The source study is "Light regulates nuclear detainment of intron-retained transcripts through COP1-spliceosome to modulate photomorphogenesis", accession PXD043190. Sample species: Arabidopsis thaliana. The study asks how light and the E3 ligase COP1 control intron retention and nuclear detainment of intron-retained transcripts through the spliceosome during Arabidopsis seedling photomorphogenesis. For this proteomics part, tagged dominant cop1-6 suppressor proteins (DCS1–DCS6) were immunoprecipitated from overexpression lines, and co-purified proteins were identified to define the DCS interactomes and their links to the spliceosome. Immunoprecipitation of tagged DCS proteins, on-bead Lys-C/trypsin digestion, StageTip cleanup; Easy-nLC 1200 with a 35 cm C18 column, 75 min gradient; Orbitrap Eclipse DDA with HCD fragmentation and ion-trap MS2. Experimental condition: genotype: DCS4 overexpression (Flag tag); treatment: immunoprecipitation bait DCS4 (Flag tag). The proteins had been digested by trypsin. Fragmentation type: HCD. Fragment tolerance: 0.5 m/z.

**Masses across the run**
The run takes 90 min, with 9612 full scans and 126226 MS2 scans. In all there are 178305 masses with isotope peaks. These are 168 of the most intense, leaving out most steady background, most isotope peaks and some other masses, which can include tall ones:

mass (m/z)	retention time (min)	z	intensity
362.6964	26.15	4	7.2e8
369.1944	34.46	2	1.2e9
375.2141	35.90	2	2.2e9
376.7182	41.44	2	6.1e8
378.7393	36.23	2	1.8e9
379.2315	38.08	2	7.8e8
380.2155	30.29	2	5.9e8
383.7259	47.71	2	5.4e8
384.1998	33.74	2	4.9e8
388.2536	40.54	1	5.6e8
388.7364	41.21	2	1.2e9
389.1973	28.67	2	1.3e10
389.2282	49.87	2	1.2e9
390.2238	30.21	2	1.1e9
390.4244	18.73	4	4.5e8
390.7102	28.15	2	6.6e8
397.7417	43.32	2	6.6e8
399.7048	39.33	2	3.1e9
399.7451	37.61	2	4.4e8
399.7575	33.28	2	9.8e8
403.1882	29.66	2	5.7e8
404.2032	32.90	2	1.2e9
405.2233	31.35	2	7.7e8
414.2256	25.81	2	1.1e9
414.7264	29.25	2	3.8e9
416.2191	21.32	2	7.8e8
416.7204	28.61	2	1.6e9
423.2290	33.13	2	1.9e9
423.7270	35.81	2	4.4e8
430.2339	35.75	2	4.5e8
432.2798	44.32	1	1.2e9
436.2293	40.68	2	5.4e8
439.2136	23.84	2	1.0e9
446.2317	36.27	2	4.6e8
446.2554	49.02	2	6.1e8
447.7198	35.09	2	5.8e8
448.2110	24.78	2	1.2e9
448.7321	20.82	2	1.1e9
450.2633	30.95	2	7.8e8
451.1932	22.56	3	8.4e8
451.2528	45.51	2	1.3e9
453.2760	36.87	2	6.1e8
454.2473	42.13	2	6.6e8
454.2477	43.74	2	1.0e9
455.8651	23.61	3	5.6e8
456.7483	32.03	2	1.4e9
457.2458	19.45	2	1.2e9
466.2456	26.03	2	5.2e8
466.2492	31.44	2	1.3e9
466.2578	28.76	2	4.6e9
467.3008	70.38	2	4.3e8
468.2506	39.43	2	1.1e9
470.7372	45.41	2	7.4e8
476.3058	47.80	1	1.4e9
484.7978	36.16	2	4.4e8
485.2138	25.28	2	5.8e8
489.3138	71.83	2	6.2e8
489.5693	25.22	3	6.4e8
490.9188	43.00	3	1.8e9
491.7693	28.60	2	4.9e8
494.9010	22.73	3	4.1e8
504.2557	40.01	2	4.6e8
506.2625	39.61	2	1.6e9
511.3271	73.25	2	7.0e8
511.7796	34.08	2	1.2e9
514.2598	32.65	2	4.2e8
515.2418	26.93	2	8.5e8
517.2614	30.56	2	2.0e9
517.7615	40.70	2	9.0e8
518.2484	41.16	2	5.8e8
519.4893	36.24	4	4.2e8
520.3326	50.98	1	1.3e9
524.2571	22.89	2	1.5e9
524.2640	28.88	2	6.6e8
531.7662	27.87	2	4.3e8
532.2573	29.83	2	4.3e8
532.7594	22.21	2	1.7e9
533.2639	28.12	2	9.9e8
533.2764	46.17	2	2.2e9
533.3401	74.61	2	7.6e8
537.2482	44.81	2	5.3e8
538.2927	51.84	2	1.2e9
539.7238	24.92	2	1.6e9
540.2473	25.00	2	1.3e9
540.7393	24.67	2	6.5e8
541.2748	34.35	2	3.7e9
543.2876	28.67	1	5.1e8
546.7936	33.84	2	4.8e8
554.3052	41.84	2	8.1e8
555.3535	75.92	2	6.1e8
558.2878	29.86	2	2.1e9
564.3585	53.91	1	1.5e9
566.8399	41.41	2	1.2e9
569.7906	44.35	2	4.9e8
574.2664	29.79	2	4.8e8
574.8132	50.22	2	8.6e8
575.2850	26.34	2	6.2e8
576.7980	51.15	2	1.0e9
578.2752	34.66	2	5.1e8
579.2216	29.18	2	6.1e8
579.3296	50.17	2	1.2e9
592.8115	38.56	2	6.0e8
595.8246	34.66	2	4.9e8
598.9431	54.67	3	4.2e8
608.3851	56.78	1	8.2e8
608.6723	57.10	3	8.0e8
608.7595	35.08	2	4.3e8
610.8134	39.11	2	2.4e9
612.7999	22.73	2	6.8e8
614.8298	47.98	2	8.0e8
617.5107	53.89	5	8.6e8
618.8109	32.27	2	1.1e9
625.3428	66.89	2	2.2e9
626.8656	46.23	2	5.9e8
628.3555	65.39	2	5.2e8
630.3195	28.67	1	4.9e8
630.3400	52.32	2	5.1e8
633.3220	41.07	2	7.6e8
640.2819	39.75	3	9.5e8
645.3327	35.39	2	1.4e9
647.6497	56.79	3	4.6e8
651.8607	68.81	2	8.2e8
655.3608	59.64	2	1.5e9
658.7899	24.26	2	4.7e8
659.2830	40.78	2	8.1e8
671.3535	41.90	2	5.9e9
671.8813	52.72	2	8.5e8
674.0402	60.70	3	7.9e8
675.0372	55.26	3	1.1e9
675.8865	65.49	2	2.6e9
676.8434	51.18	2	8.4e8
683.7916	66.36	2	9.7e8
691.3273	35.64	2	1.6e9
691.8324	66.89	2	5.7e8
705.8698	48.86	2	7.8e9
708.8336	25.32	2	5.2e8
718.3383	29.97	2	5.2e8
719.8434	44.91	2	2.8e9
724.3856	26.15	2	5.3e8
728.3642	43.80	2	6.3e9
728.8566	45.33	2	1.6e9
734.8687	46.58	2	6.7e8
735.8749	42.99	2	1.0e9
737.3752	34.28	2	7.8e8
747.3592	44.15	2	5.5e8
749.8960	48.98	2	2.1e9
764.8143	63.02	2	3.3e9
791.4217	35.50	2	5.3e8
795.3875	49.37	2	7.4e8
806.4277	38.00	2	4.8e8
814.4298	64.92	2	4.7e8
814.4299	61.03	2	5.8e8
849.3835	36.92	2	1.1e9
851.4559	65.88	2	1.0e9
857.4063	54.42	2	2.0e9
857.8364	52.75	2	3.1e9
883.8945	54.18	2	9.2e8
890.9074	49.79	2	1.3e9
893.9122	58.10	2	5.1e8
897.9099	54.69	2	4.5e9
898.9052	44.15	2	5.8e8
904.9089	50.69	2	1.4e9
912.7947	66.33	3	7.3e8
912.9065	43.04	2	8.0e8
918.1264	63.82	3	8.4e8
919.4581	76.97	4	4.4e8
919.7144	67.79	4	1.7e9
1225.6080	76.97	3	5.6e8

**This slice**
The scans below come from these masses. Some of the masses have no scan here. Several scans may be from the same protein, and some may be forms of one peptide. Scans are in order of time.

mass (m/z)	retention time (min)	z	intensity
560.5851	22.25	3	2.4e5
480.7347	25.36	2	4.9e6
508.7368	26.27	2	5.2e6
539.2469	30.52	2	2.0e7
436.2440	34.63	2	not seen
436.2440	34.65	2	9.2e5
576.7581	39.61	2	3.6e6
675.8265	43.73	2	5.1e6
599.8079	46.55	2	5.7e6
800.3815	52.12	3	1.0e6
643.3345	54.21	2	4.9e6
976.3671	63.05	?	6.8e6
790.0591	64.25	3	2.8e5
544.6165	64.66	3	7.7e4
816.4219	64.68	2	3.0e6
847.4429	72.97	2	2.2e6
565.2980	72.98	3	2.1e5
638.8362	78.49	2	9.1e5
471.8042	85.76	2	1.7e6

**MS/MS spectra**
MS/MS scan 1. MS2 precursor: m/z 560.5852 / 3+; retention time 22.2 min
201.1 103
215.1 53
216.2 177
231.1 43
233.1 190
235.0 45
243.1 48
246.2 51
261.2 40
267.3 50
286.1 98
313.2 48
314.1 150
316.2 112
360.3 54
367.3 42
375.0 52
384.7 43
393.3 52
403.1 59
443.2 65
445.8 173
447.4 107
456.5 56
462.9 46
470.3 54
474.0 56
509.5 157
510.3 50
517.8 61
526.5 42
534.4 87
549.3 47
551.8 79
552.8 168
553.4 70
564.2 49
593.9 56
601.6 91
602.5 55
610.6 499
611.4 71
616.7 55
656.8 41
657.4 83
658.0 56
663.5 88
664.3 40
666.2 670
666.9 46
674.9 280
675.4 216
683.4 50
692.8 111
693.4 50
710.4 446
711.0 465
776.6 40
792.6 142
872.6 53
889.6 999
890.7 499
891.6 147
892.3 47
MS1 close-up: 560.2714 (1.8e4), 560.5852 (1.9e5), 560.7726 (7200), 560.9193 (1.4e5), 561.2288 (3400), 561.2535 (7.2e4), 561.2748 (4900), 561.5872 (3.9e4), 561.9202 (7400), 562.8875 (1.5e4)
Marked peaks: y4 = 360.3, y5 = 447.4, y6 = 534.4, y7 = 663.5, y8 = 792.6, y9 = 889.6, y11++ = 552.8, y12++ = 610.6, y13++ = 674.9, y14++ = 710.4, b2 = 261.2, y9-NH3 = 872.6, y12-H2O++ = 601.6, y13-H2O++ = 666.2, y10++ or b9++ = 509.5, y7 iso1 = 664.3, y9 iso1 = 890.7
Proposed peptide: EMAEDSKPEESSGGVK
Confidence: 0.99
From: T6D22.8 (Q9LN08)

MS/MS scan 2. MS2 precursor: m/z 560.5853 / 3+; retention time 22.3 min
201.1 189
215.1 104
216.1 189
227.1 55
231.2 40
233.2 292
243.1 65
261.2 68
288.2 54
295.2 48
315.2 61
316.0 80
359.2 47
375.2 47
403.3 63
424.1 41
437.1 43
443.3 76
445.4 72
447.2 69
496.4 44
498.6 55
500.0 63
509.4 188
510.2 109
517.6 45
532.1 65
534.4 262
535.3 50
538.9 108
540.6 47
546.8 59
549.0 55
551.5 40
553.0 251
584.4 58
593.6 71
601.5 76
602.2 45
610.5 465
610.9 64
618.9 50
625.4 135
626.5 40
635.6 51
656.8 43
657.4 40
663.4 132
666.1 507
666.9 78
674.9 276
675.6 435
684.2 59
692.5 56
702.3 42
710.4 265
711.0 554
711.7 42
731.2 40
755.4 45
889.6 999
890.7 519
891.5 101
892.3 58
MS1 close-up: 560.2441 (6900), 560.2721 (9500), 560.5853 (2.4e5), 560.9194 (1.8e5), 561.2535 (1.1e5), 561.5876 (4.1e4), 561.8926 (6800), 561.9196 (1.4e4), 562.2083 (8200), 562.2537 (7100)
Same precursor as scan 1 and at about the same time. The peaks in common include that scan's b2, y5, y6, y9, y11++, y12++, y13++ and y14++.
Marked peaks: y5 = 447.2, y6 = 534.4, y9 = 889.6, y11++ = 553.0, y12++ = 610.5, y13++ = 674.9, y14++ = 710.4, b2 = 261.2, y13-H2O++ = 666.1, b4-H2O = 443.3, a2 = 233.2, y10++ or b9++ = 509.4, y7 or b6 = 663.4, y6 iso1 = 535.3, y9 iso1 = 890.7
Proposed peptide: EMAEDSKPEESSGGVK
Confidence: 0.99
From: T6D22.8 (Q9LN08)

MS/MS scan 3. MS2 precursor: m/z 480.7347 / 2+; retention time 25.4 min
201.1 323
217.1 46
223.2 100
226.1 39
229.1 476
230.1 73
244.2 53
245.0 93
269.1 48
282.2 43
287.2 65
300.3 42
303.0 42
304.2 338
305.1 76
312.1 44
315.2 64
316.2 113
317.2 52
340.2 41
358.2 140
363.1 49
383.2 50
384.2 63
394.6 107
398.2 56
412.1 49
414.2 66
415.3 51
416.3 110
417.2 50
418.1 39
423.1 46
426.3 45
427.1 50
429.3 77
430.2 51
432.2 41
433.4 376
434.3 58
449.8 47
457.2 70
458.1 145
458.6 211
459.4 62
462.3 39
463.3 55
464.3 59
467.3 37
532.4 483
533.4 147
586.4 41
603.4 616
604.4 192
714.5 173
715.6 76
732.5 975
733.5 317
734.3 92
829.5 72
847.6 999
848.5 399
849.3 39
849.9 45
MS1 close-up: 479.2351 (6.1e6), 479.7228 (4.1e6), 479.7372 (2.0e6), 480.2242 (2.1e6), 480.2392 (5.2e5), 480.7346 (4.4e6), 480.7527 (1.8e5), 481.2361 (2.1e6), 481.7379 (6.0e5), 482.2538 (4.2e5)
Marked peaks: y2 = 304.2, y3 = 433.4, y4 = 532.4, y5 = 603.4, y6 = 732.5, y7 = 847.6, b2 = 229.1, b3 = 358.2, b4 = 429.3, y3-NH3 = 416.3, y5-NH3 = 586.4, y6-H2O = 714.5, y7-H2O = 829.5, b3-H2O = 340.2, a2 = 201.1, y3 iso1 = 434.3, y4 iso1 = 533.4, y5 iso1 = 604.4, y6-H2O iso1 = 715.6, y6 iso1 = 733.5, y7 iso1 = 848.5
Proposed peptide: LDEAVEER
Confidence: 0.99
From: Serine/threonine protein phosphatase 2A 57 kDa regulatory subunit B' alpha isoform (B'ALPHA, O04375)

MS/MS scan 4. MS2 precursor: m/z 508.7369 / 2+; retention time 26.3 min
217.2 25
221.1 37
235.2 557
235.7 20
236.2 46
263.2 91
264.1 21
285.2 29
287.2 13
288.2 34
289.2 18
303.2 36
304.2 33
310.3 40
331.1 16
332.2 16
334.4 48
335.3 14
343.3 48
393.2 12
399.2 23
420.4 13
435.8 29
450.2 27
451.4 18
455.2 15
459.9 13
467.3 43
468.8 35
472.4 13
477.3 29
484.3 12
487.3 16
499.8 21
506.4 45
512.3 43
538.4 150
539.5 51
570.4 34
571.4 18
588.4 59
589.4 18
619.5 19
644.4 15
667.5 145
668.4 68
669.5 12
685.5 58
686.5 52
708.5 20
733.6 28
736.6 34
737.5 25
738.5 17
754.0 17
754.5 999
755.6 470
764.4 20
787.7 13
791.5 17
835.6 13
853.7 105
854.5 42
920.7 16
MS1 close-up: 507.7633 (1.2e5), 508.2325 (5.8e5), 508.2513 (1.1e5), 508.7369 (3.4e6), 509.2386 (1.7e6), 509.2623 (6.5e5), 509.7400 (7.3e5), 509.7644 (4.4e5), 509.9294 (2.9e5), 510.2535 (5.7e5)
Marked peaks: y3 = 467.3, y4 = 538.4, y5 = 667.5, y5++ = 334.4, y6 = 754.5, y7 = 853.7, b2 = 263.2, a2 = 235.2, a6 = 685.5, precursor-H2O++ = 499.8, y4 iso1 = 539.5, y5 iso1 = 668.4, y6 iso1 = 755.6, y7 iso1 = 854.5
Proposed peptide: YVSEAYER
Confidence: 0.99
From: Protein STRICTOSIDINE SYNTHASE-LIKE 9 (SSL9, Q9M1J6)

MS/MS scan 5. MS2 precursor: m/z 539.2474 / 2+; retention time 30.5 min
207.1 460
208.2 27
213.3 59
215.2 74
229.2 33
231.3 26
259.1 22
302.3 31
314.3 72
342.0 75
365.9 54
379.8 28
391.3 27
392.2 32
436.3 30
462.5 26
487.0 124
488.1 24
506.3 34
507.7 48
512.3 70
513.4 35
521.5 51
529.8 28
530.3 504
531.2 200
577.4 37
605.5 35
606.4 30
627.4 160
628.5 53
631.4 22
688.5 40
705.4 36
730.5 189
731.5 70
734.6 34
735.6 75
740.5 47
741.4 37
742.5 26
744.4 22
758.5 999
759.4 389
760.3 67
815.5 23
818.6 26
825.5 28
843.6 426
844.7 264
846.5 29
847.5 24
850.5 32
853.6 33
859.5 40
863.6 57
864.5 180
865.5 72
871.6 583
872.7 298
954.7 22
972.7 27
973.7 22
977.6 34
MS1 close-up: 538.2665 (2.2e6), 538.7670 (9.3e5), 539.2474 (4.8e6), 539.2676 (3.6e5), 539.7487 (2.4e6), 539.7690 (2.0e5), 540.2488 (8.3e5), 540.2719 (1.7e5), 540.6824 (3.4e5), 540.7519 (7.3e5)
Marked peaks: y2 = 207.1, b5 = 627.4, b6 = 758.5, b7 = 871.6, b8 = 972.7, b8++ = 487.0, y3-H2O = 302.3, b4-H2O = 512.3, b6-H2O = 740.5, a6 = 730.5, a7 = 843.6, b5 iso1 = 628.5, b6 iso1 = 759.4, b7 iso1 = 872.7
Proposed peptide: EREDPMITS
Confidence: 0.95
From: Serine/threonine protein phosphatase 2A 57 kDa regulatory subunit B' alpha isoform (B'ALPHA, O04375)

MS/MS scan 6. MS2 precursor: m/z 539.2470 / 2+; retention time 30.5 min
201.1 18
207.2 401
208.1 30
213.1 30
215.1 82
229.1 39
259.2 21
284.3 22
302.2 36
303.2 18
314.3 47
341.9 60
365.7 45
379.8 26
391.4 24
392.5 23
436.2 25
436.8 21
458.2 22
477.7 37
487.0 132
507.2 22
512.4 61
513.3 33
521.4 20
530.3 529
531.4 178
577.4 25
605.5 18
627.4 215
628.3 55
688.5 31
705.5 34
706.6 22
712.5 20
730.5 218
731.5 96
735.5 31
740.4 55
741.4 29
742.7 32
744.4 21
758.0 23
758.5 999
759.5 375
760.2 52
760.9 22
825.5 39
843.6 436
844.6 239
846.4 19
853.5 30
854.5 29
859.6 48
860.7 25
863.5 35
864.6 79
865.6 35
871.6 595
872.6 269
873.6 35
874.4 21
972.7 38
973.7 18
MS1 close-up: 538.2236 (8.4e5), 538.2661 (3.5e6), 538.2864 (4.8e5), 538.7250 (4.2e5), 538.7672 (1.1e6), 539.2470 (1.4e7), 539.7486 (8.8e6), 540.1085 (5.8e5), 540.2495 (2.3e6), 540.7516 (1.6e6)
Same precursor as scan 5 and at about the same time. The peaks in common include scan 5's b5, b6, b7, b8, b8++ and y2.
Marked peaks: y2 = 207.2, b5 = 627.4, b6 = 758.5, b7 = 871.6, b8 = 972.7, b8++ = 487.0, y3-H2O = 302.2, b4-H2O = 512.4, b6-H2O = 740.4, b7-H2O = 853.5, a6 = 730.5, b5 iso1 = 628.3, b6 iso1 = 759.5, b7 iso1 = 872.6, b8 iso1 = 973.7
Proposed peptide: EREDPMITS
Confidence: 0.99
From: Serine/threonine protein phosphatase 2A 57 kDa regulatory subunit B' alpha isoform (B'ALPHA, O04375)

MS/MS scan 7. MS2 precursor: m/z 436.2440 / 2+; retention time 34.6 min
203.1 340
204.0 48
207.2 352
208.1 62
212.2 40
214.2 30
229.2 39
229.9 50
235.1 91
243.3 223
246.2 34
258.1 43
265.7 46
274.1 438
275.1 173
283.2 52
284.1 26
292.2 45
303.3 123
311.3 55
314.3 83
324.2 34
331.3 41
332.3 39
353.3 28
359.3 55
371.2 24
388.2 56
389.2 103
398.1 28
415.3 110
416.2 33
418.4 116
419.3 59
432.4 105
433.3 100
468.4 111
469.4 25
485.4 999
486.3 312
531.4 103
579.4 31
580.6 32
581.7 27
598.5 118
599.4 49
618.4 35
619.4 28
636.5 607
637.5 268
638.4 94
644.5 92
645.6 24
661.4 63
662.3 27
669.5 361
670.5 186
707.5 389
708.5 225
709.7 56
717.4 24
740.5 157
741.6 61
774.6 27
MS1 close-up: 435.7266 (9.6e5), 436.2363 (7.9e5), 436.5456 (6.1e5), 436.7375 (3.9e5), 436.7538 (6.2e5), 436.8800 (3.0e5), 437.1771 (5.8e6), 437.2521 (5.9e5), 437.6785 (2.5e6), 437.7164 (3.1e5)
Marked peaks: y3 = 331.3, y4 = 388.2, y5 = 485.4, y5++ = 243.3, y7 = 669.5, y8 = 740.5, b2 = 203.1, y3-NH3 = 314.3, y5-NH3 = 468.4, a3 = 246.2, b3 or y2 = 274.1, y6 or b7 = 598.5, y5-NH3 iso1 = 469.4, y5 iso1 = 486.3, y7 iso1 = 670.5, y8 iso1 = 741.6
Proposed peptide: MAAIPGGVR
Confidence: 0.99
From: RNA pseudouridine synthase 2, chloroplastic (At1g76050, Q3ECD0)

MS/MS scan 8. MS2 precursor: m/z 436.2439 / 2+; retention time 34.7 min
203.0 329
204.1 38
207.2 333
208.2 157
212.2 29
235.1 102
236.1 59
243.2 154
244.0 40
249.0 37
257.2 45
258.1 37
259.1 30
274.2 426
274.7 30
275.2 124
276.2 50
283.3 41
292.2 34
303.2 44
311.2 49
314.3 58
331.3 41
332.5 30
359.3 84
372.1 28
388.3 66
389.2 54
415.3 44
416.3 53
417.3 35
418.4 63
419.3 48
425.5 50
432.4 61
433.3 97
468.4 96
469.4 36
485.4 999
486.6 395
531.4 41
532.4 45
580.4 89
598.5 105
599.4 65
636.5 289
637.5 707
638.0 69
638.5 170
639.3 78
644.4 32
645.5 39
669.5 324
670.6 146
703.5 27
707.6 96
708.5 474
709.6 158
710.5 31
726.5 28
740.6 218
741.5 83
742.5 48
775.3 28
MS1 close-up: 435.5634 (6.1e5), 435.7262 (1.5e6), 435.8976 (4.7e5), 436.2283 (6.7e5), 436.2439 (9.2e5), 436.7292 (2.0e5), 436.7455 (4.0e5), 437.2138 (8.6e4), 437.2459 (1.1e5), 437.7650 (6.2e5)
Same precursor as scan 7 and at about the same time. Shared peaks include scan 7's b2, y3, y4, y5, y5++, y7 and y8.
Marked peaks: y3 = 331.3, y4 = 388.3, y5 = 485.4, y5++ = 243.2, y7 = 669.5, y8 = 740.6, b2 = 203.0, y3-NH3 = 314.3, y5-NH3 = 468.4, b7-H2O = 580.4, b3 or y2 = 274.2, y6 or b7 = 598.5, y5-NH3 iso1 = 469.4, y5 iso1 = 486.6, y7 iso1 = 670.6, y8 iso1 = 741.5
Proposed peptide: MAAIPGGVR
Confidence: 0.99
From: RNA pseudouridine synthase 2, chloroplastic (At1g76050, Q3ECD0)

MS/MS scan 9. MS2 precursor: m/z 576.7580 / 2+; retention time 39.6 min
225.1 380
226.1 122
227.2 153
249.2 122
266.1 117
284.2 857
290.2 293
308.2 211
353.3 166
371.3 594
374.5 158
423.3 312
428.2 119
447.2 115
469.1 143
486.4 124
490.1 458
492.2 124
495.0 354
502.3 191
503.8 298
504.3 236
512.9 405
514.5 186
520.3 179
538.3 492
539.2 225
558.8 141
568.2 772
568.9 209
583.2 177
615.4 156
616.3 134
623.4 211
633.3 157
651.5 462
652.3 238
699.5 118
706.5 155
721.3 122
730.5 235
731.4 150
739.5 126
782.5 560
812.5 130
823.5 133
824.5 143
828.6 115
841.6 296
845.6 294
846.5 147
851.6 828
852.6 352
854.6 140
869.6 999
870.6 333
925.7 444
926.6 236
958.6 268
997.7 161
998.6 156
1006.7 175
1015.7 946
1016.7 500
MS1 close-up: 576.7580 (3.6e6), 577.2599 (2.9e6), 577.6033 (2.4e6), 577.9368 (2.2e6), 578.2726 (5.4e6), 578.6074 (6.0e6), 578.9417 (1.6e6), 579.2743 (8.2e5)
Marked peaks: y2 = 284.2, y3 = 371.3, y4 = 502.3, y5 = 615.4, y6 = 730.5, y7 = 845.6, y8 = 958.6, y9 = 1015.7, b3 = 308.2, b4 = 423.3, b5 = 538.3, b6 = 651.5, b7 = 782.5, b8 = 869.6, b9 = 1006.7, y3-H2O = 353.3, b3-H2O = 290.2, b5-H2O = 520.3, b8-H2O = 851.6, precursor-H2O++ = 568.2, b5 iso1 = 539.2, b6 iso1 = 652.3, y7 iso1 = 846.5, b8-H2O iso1 = 852.6, b8 iso1 = 870.6, y9 iso1 = 1016.7
Proposed peptide: HGLDDLMSHQ
Confidence: 0.99
From: Pantothenate kinase 2 (PANK2, Q8L5Y9)

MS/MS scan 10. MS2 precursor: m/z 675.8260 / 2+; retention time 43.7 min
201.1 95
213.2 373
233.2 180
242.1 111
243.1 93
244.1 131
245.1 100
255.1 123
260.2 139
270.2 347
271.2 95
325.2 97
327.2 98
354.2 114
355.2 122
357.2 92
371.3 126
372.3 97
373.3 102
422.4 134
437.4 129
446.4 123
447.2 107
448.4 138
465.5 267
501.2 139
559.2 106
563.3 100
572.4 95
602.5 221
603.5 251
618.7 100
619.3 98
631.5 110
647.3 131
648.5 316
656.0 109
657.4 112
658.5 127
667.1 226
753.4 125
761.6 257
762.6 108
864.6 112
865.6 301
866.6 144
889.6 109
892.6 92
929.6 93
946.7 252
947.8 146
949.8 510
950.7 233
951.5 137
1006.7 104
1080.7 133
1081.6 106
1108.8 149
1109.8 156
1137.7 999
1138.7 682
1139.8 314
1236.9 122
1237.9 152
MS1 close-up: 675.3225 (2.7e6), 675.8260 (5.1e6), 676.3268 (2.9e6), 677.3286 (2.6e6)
Marked peaks: y2 = 260.2, y5 = 647.3, y6 = 761.6, y7 = 892.6, y8 = 949.8, y9 = 1080.7, y10 = 1137.7, b2 = 213.2, b3 = 270.2, y3-H2O = 371.3, a4 = 373.3, y6 iso1 = 762.6, y8 iso1 = 950.7, y9 iso1 = 1081.6, y10 iso1 = 1138.7
Proposed peptide: IVGMGMNEEELK via the M+1 peak
Confidence: 0.99
From: Methyltransferase type 11 domain-containing protein (At4g29590, A0A178UTX2)

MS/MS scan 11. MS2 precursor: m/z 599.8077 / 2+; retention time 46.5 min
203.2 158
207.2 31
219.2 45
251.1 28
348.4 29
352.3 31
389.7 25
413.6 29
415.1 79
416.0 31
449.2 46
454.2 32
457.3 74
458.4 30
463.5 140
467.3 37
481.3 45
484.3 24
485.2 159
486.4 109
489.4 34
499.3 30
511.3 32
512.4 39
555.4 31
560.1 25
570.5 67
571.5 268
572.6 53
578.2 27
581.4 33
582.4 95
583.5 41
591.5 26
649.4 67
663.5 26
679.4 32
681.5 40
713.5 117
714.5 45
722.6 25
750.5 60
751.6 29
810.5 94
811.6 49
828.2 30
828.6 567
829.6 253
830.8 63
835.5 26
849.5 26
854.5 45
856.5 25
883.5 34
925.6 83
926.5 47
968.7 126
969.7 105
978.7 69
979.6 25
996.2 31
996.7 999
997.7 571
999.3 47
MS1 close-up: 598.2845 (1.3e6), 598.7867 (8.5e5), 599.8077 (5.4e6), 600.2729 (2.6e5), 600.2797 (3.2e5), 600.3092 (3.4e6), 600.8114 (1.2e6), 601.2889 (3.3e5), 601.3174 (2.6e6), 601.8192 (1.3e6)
Marked peaks: y2 = 203.2, b3 = 348.4, b4 = 485.2, b6 = 713.5, b7 = 828.6, b8 = 925.6, b8++ = 463.5, b9 = 996.7, b4-H2O = 467.3, b7-H2O = 810.5, b9-H2O = 978.7, a2 = 219.2, a9 = 968.7, b7-H2O iso1 = 811.6, b7 iso1 = 829.6, b8 iso1 = 926.5, b9-H2O iso1 = 979.6, b9 iso1 = 997.7
Proposed peptide: FVTHIDDPAIA
Confidence: 0.99
From: Methyltransferase type 11 domain-containing protein (At4g29590, A0A178UTX2)

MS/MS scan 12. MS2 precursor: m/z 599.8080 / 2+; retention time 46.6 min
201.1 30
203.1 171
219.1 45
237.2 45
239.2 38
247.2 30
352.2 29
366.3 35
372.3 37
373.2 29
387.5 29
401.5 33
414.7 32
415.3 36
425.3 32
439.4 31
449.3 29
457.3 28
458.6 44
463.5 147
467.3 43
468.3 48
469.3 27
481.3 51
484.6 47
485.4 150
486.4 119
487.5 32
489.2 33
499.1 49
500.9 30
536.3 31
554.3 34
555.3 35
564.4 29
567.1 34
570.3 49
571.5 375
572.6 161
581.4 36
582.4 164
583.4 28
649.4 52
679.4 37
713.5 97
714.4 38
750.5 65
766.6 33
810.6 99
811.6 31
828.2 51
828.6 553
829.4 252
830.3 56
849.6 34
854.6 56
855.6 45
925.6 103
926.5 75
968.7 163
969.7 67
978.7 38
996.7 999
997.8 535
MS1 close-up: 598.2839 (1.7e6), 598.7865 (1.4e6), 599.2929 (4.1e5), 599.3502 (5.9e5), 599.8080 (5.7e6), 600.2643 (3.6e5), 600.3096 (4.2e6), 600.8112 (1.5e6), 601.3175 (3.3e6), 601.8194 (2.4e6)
Same precursor as scan 11 and at about the same time. Shared peaks include that scan's b4, b6, b7, b8, b8++, b9 and y2.
Marked peaks: y2 = 203.1, b2 = 247.2, b4 = 485.4, b6 = 713.5, b7 = 828.6, b8 = 925.6, b8++ = 463.5, b9 = 996.7, b4-H2O = 467.3, b7-H2O = 810.6, b9-H2O = 978.7, a4 = 457.3, a9 = 968.7, b7-H2O iso1 = 811.6, b7 iso1 = 829.4, b8 iso1 = 926.5, b9 iso1 = 997.8
Proposed peptide: FVTHIDDPAIA
Confidence: 0.99
From: Methyltransferase type 11 domain-containing protein (At4g29590, A0A178UTX2)

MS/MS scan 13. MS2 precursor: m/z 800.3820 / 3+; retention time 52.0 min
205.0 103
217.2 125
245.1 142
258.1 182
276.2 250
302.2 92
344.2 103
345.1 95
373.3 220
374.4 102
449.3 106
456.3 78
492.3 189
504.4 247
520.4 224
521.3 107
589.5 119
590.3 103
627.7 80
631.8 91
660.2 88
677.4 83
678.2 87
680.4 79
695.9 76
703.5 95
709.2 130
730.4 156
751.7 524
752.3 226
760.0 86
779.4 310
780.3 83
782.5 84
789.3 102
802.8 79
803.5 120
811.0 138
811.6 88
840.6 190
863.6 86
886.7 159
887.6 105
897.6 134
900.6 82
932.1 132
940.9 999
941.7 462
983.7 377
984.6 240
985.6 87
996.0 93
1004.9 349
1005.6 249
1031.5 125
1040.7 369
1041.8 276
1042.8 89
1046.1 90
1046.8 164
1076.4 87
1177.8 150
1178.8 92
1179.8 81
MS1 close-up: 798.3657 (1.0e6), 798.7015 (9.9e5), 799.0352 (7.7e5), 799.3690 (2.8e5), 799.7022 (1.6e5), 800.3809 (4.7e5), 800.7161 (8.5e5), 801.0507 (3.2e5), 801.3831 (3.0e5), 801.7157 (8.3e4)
Marked peaks: y2 = 276.2, y4 = 504.4, y8 = 886.7, y9 = 983.7, y10 = 1040.7, y11 = 1177.8, y15++ = 760.0, y18++ = 940.9, y18+++ = 627.7, y20++ = 1004.9, y22+++ = 751.7, b4 = 449.3, b5 = 520.4, b13++ = 680.4, b14++ = 709.2, b8-H2O = 863.6, a2 = 217.2, y8 iso1 = 887.6, y9 iso1 = 984.6, y10 iso1 = 1041.8, y11 iso1 = 1178.8
Proposed peptide: FPM[+15.9949]GAPYTGGNIHGPPLGDLDEK
Confidence: 0.99
From: Pantothenate kinase 2 (PANK2, Q8L5Y9)

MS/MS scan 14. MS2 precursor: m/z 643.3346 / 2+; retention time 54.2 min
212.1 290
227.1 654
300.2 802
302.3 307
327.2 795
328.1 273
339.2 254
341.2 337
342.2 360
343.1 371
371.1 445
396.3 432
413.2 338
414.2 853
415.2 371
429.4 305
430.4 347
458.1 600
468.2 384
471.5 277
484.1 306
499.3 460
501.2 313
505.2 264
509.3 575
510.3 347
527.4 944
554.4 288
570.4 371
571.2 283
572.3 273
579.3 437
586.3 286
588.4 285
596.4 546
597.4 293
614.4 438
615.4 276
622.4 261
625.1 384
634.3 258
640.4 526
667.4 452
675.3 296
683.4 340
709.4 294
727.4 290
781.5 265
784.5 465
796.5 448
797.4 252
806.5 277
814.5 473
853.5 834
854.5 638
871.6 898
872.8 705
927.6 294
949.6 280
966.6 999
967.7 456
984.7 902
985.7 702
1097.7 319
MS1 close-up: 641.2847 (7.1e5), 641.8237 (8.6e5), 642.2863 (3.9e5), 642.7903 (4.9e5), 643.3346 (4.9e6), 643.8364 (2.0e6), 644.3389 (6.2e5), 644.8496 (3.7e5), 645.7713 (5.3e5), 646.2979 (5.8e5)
Marked peaks: y3 = 302.3, b3 = 300.2, b4 = 371.1, b8 = 784.5, b9 = 871.6, b10 = 984.7, b11 = 1097.7, precursor-H2O++ = 634.3, b10 iso1 = 985.7
Proposed peptide: AVEASPNDSIILG
Confidence: 0.98
From: Tetratricopeptide repeat (TPR)-like superfamily protein (AN1_LOCUS497, A0A654E862)

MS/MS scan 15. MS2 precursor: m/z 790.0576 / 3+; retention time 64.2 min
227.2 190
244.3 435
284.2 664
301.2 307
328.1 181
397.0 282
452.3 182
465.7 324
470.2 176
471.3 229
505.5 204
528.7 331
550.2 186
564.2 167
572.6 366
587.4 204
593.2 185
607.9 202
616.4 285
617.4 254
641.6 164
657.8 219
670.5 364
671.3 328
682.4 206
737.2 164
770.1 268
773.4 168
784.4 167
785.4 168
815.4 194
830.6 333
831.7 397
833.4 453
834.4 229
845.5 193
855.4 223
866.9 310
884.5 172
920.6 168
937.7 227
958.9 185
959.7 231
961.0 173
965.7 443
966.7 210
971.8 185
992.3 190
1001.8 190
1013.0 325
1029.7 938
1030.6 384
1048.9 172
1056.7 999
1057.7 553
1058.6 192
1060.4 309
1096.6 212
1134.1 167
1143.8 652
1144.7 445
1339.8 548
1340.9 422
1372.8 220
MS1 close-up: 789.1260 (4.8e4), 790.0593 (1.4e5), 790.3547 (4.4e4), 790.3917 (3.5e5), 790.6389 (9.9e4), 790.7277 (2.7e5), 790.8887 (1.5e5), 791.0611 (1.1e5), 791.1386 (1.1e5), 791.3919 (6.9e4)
Marked peaks: y2 = 244.3, y6 = 616.4, y8 = 830.6, y9 = 959.7, y10 = 1056.7, y11 = 1143.8, y11++ = 572.6, y13 = 1339.8, y13++ = 670.5, b4 = 470.2, b7 = 833.4, b8++ = 465.7, b9 = 1029.7, b14++ = 770.1, b4-H2O = 452.3, b7-H2O = 815.4, precursor-H2O+++ = 784.4, b7 iso1 = 834.4, b9 iso1 = 1030.6, y10 iso1 = 1057.7, y11 iso1 = 1144.7, y13 iso1 = 1340.9
Proposed peptide: GQHM[+15.9949]FESPVPVSPETIGAMLPK
Confidence: 0.99
From: T6D22.8 (Q9LN08)

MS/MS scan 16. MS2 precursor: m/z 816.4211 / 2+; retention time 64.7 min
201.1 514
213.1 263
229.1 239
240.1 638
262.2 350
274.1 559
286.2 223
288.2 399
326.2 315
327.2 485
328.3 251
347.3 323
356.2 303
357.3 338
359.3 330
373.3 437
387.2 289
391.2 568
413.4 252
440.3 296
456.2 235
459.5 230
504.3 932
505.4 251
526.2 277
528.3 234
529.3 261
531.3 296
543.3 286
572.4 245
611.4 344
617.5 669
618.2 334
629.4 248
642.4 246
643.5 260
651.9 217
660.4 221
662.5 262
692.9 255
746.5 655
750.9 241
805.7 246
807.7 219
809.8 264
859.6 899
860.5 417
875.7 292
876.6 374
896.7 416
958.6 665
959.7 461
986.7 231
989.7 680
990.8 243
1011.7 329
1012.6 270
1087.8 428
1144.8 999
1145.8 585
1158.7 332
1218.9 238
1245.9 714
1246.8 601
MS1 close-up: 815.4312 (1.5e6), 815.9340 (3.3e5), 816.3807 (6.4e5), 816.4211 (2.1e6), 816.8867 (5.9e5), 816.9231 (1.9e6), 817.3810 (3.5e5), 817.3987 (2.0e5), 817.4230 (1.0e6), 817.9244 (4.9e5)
Marked peaks: y2 = 262.2, y3 = 391.2, y4 = 504.3, y5 = 617.5, y6 = 746.5, y7 = 859.6, y8 = 958.6, y9 = 1087.8, y10 = 1144.8, y11 = 1245.9, b2 = 201.1, b4 = 387.2, precursor-H2O++ = 807.7, y4 iso1 = 505.4, y7 iso1 = 860.5, y8 iso1 = 959.7, y10 iso1 = 1145.8, y11 iso1 = 1246.8
Proposed peptide: ISGETGEVLELLEDK
Confidence: 0.99
From: Protein STRICTOSIDINE SYNTHASE-LIKE 9 (SSL9, Q9M1J6)

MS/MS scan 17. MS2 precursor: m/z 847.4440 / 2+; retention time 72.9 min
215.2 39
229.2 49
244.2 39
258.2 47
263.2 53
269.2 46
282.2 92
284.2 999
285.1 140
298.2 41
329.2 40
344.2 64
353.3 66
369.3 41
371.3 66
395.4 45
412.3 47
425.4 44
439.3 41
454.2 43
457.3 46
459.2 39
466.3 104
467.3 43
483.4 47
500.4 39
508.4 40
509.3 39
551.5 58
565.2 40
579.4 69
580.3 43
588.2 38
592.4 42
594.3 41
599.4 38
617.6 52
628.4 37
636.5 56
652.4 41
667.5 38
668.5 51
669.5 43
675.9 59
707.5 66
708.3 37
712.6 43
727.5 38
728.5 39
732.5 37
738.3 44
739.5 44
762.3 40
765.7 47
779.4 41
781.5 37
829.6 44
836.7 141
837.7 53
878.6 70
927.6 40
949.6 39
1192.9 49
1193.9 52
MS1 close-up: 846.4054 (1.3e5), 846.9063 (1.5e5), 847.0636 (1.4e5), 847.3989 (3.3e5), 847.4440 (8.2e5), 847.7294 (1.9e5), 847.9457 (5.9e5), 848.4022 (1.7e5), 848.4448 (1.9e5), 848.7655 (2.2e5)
Marked peaks: y3 = 284.2, y4 = 371.3, b3 = 282.2, b4 = 353.3, b5 = 466.3, b6 = 579.4, b7 = 636.5, b8 = 707.5, b9 = 836.7, b10 = 949.6, b12 = 1192.9, a6 = 551.5, b5 iso1 = 467.3, b8 iso1 = 708.3, b9 iso1 = 837.7
Proposed peptide: APIAILGAEIDQMSPPA
Confidence: 0.99
From: Dienelactone hydrolase domain-containing protein (At3g23600, A0A654FBX6)

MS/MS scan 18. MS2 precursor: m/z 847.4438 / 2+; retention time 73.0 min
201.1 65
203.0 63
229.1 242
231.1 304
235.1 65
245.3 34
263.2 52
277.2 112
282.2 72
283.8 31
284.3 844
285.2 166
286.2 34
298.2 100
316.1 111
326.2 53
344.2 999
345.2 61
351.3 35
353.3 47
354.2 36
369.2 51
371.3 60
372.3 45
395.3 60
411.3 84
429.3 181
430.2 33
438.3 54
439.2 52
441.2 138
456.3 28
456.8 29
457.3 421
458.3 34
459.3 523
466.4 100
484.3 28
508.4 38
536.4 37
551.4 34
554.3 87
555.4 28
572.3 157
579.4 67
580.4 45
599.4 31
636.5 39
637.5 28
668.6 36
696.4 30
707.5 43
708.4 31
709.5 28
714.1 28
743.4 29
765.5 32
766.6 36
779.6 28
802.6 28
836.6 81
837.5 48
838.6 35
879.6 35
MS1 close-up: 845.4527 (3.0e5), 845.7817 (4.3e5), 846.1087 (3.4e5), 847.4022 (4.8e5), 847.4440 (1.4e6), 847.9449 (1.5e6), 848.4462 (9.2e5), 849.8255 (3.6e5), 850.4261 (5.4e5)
The same precursor as scan 17 and at about the same time. The peaks in common include that scan's b4, b5, b6, b7, b8, b9, y3 and y4.
Marked peaks: y3 = 284.3, y4 = 371.3, b3 = 282.2, b4 = 353.3, b5 = 466.4, b6 = 579.4, b7 = 636.5, b8 = 707.5, b9 = 836.6, y5-H2O = 484.3, a5 = 438.3, a6 = 551.4, b9 iso1 = 837.5
Proposed peptide: APIAILGAEIDQMSPPA
Confidence: 0.99
From: Dienelactone hydrolase domain-containing protein (At3g23600, A0A654FBX6)

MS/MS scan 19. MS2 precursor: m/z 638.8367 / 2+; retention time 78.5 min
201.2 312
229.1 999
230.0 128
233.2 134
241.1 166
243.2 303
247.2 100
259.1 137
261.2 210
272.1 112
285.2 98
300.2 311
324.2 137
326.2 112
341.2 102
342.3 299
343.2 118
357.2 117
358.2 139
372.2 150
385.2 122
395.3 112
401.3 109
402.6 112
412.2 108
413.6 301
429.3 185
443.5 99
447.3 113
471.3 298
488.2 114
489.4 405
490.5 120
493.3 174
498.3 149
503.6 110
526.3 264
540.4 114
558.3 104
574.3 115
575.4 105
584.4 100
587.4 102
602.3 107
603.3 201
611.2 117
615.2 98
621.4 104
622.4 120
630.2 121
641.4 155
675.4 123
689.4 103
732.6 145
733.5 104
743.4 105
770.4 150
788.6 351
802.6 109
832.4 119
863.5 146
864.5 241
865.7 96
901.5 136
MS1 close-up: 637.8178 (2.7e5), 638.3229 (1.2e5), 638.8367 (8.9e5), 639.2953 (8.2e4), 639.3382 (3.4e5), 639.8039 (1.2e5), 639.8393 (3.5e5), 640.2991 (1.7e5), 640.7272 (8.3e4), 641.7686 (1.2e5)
Marked peaks: y2 = 247.2, y6 = 675.4, y7 = 788.6, b2 = 229.1, b3 = 342.3, b8 = 901.5, a2 = 201.2, y4-H2O or b4-H2O = 471.3, y4 or b4 = 489.4, precursor-H2O++ = 630.2
Proposed peptide: EVLFLGELEEV
Confidence: 0.99
From: Serine/threonine protein phosphatase 2A 57 kDa regulatory subunit B' alpha isoform (B'ALPHA, O04375) (or a close relative)

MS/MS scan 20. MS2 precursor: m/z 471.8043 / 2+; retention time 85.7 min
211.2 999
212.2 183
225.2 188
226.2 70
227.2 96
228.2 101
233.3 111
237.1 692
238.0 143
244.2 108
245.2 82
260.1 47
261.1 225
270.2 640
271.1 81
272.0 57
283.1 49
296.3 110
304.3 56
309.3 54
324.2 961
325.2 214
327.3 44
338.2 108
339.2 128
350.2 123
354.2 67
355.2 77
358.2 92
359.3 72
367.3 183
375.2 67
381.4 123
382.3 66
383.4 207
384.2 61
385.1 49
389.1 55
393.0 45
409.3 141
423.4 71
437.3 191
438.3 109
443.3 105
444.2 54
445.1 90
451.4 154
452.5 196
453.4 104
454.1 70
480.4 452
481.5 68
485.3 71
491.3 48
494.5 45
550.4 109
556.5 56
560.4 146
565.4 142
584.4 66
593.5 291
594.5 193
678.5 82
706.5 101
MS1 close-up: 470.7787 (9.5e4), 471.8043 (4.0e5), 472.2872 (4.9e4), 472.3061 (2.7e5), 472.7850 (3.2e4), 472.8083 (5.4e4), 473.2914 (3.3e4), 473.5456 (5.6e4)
Marked peaks: y2 = 237.1, y3 = 350.2, y5 = 560.4, b3 = 270.2, b4 = 383.4, b5 = 480.4, b6 = 593.5, b7 = 706.5, b4 iso1 = 384.2, b5 iso1 = 481.5
Proposed peptide: GVILPIIFA
Confidence: 0.95
From: Serine/threonine protein phosphatase 2A 57 kDa regulatory subunit B' alpha isoform (B'ALPHA, O04375)

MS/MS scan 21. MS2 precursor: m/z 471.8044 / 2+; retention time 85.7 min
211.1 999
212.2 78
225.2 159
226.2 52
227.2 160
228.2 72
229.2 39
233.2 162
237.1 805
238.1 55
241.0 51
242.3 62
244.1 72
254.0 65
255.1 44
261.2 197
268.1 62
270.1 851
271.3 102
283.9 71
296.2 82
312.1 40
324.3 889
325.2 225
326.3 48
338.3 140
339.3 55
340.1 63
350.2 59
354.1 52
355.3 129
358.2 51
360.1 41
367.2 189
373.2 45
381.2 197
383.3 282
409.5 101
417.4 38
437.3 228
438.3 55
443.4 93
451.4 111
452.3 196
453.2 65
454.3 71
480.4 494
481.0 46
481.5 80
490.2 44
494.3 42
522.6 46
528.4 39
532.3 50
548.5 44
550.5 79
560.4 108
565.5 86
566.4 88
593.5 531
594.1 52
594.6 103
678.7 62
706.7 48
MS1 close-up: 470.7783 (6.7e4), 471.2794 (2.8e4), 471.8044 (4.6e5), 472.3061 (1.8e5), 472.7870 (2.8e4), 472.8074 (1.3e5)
Same precursor as scan 20 and at about the same time. Shared peaks include that scan's b3, b4, b5, b6, y2, y3 and y5.
Marked peaks: y2 = 237.1, y3 = 350.2, y5 = 560.4, b3 = 270.1, b4 = 383.3, b5 = 480.4, b6 = 593.5, a4 = 355.3, a5 = 452.3, a6 = 565.5
Proposed peptide: GVILPIIFA
Confidence: 0.90
From: Serine/threonine protein phosphatase 2A 57 kDa regulatory subunit B' alpha isoform (B'ALPHA, O04375)

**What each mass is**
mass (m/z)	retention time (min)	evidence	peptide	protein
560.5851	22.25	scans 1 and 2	EMAEDSKPEESSGGVK	T6D22.8 (Q9LN08)
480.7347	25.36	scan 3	LDEAVEER	B'ALPHA
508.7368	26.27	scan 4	YVSEAYER	SSL9
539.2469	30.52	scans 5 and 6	EREDPMITS	B'ALPHA
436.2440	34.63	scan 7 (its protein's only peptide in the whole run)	MAAIPGGVR	At1g76050 (rests on one peptide)
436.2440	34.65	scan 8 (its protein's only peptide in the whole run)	MAAIPGGVR	At1g76050 (rests on one peptide)
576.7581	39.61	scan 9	HGLDDLMSHQ	PANK2
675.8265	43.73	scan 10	IVGMGMNEEELK via the M+1 peak	Methyltransferase type 11 domain-containing protein (A0A178UTX2)
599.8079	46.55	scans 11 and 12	FVTHIDDPAIA	Methyltransferase type 11 domain-containing protein (A0A178UTX2)
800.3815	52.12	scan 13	FPM[+15.9949]GAPYTGGNIHGPPLGDLDEK	PANK2
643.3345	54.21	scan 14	AVEASPNDSIILG	Tetratricopeptide repeat (TPR)-like superfamily protein (A0A654E862)
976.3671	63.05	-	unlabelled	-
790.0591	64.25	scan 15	GQHM[+15.9949]FESPVPVSPETIGAMLPK	T6D22.8 (Q9LN08)
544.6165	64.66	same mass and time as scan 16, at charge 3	ISGETGEVLELLEDK	SSL9
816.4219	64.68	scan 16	ISGETGEVLELLEDK	SSL9
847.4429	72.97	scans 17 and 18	APIAILGAEIDQMSPPA	Dienelactone hydrolase domain-containing protein (A0A654FBX6)
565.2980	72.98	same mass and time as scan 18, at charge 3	APIAILGAEIDQMSPPA	Dienelactone hydrolase domain-containing protein (A0A654FBX6)
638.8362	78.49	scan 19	EVLFLGELEEV	B'ALPHA (or a close relative)
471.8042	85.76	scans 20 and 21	GVILPIIFA	B'ALPHA

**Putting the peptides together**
- Scans 1, 2 and 15: 2 peptides of T6D22.8 (Q9LN08). These scans cover residues 462-483 and 957-972 of its 990 residues.
- Scans 3, 5, 6, 19, 20 and 21: 4 peptides of Serine/threonine protein phosphatase 2A 57 kDa regulatory subunit B' alpha isoform (B'ALPHA, O04375). These scans cover residues 347-357, 410-418 and 479-495 of its 495 residues. 1 of the peptides could also come from a close relative.
- Scans 4 and 16: 2 peptides of Protein STRICTOSIDINE SYNTHASE-LIKE 9 (SSL9, Q9M1J6). These scans cover residues 321-335 and 342-349 of its 370 residues.
- Scans 9 and 13: 2 peptides of Pantothenate kinase 2 (PANK2, Q8L5Y9). These scans cover residues 427-436 and 441-463 of its 901 residues.
- Scans 10, 11 and 12: 2 peptides of Methyltransferase type 11 domain-containing protein (At4g29590, A0A178UTX2). These scans cover residues 130-140 and 180-191 of its 317 residues.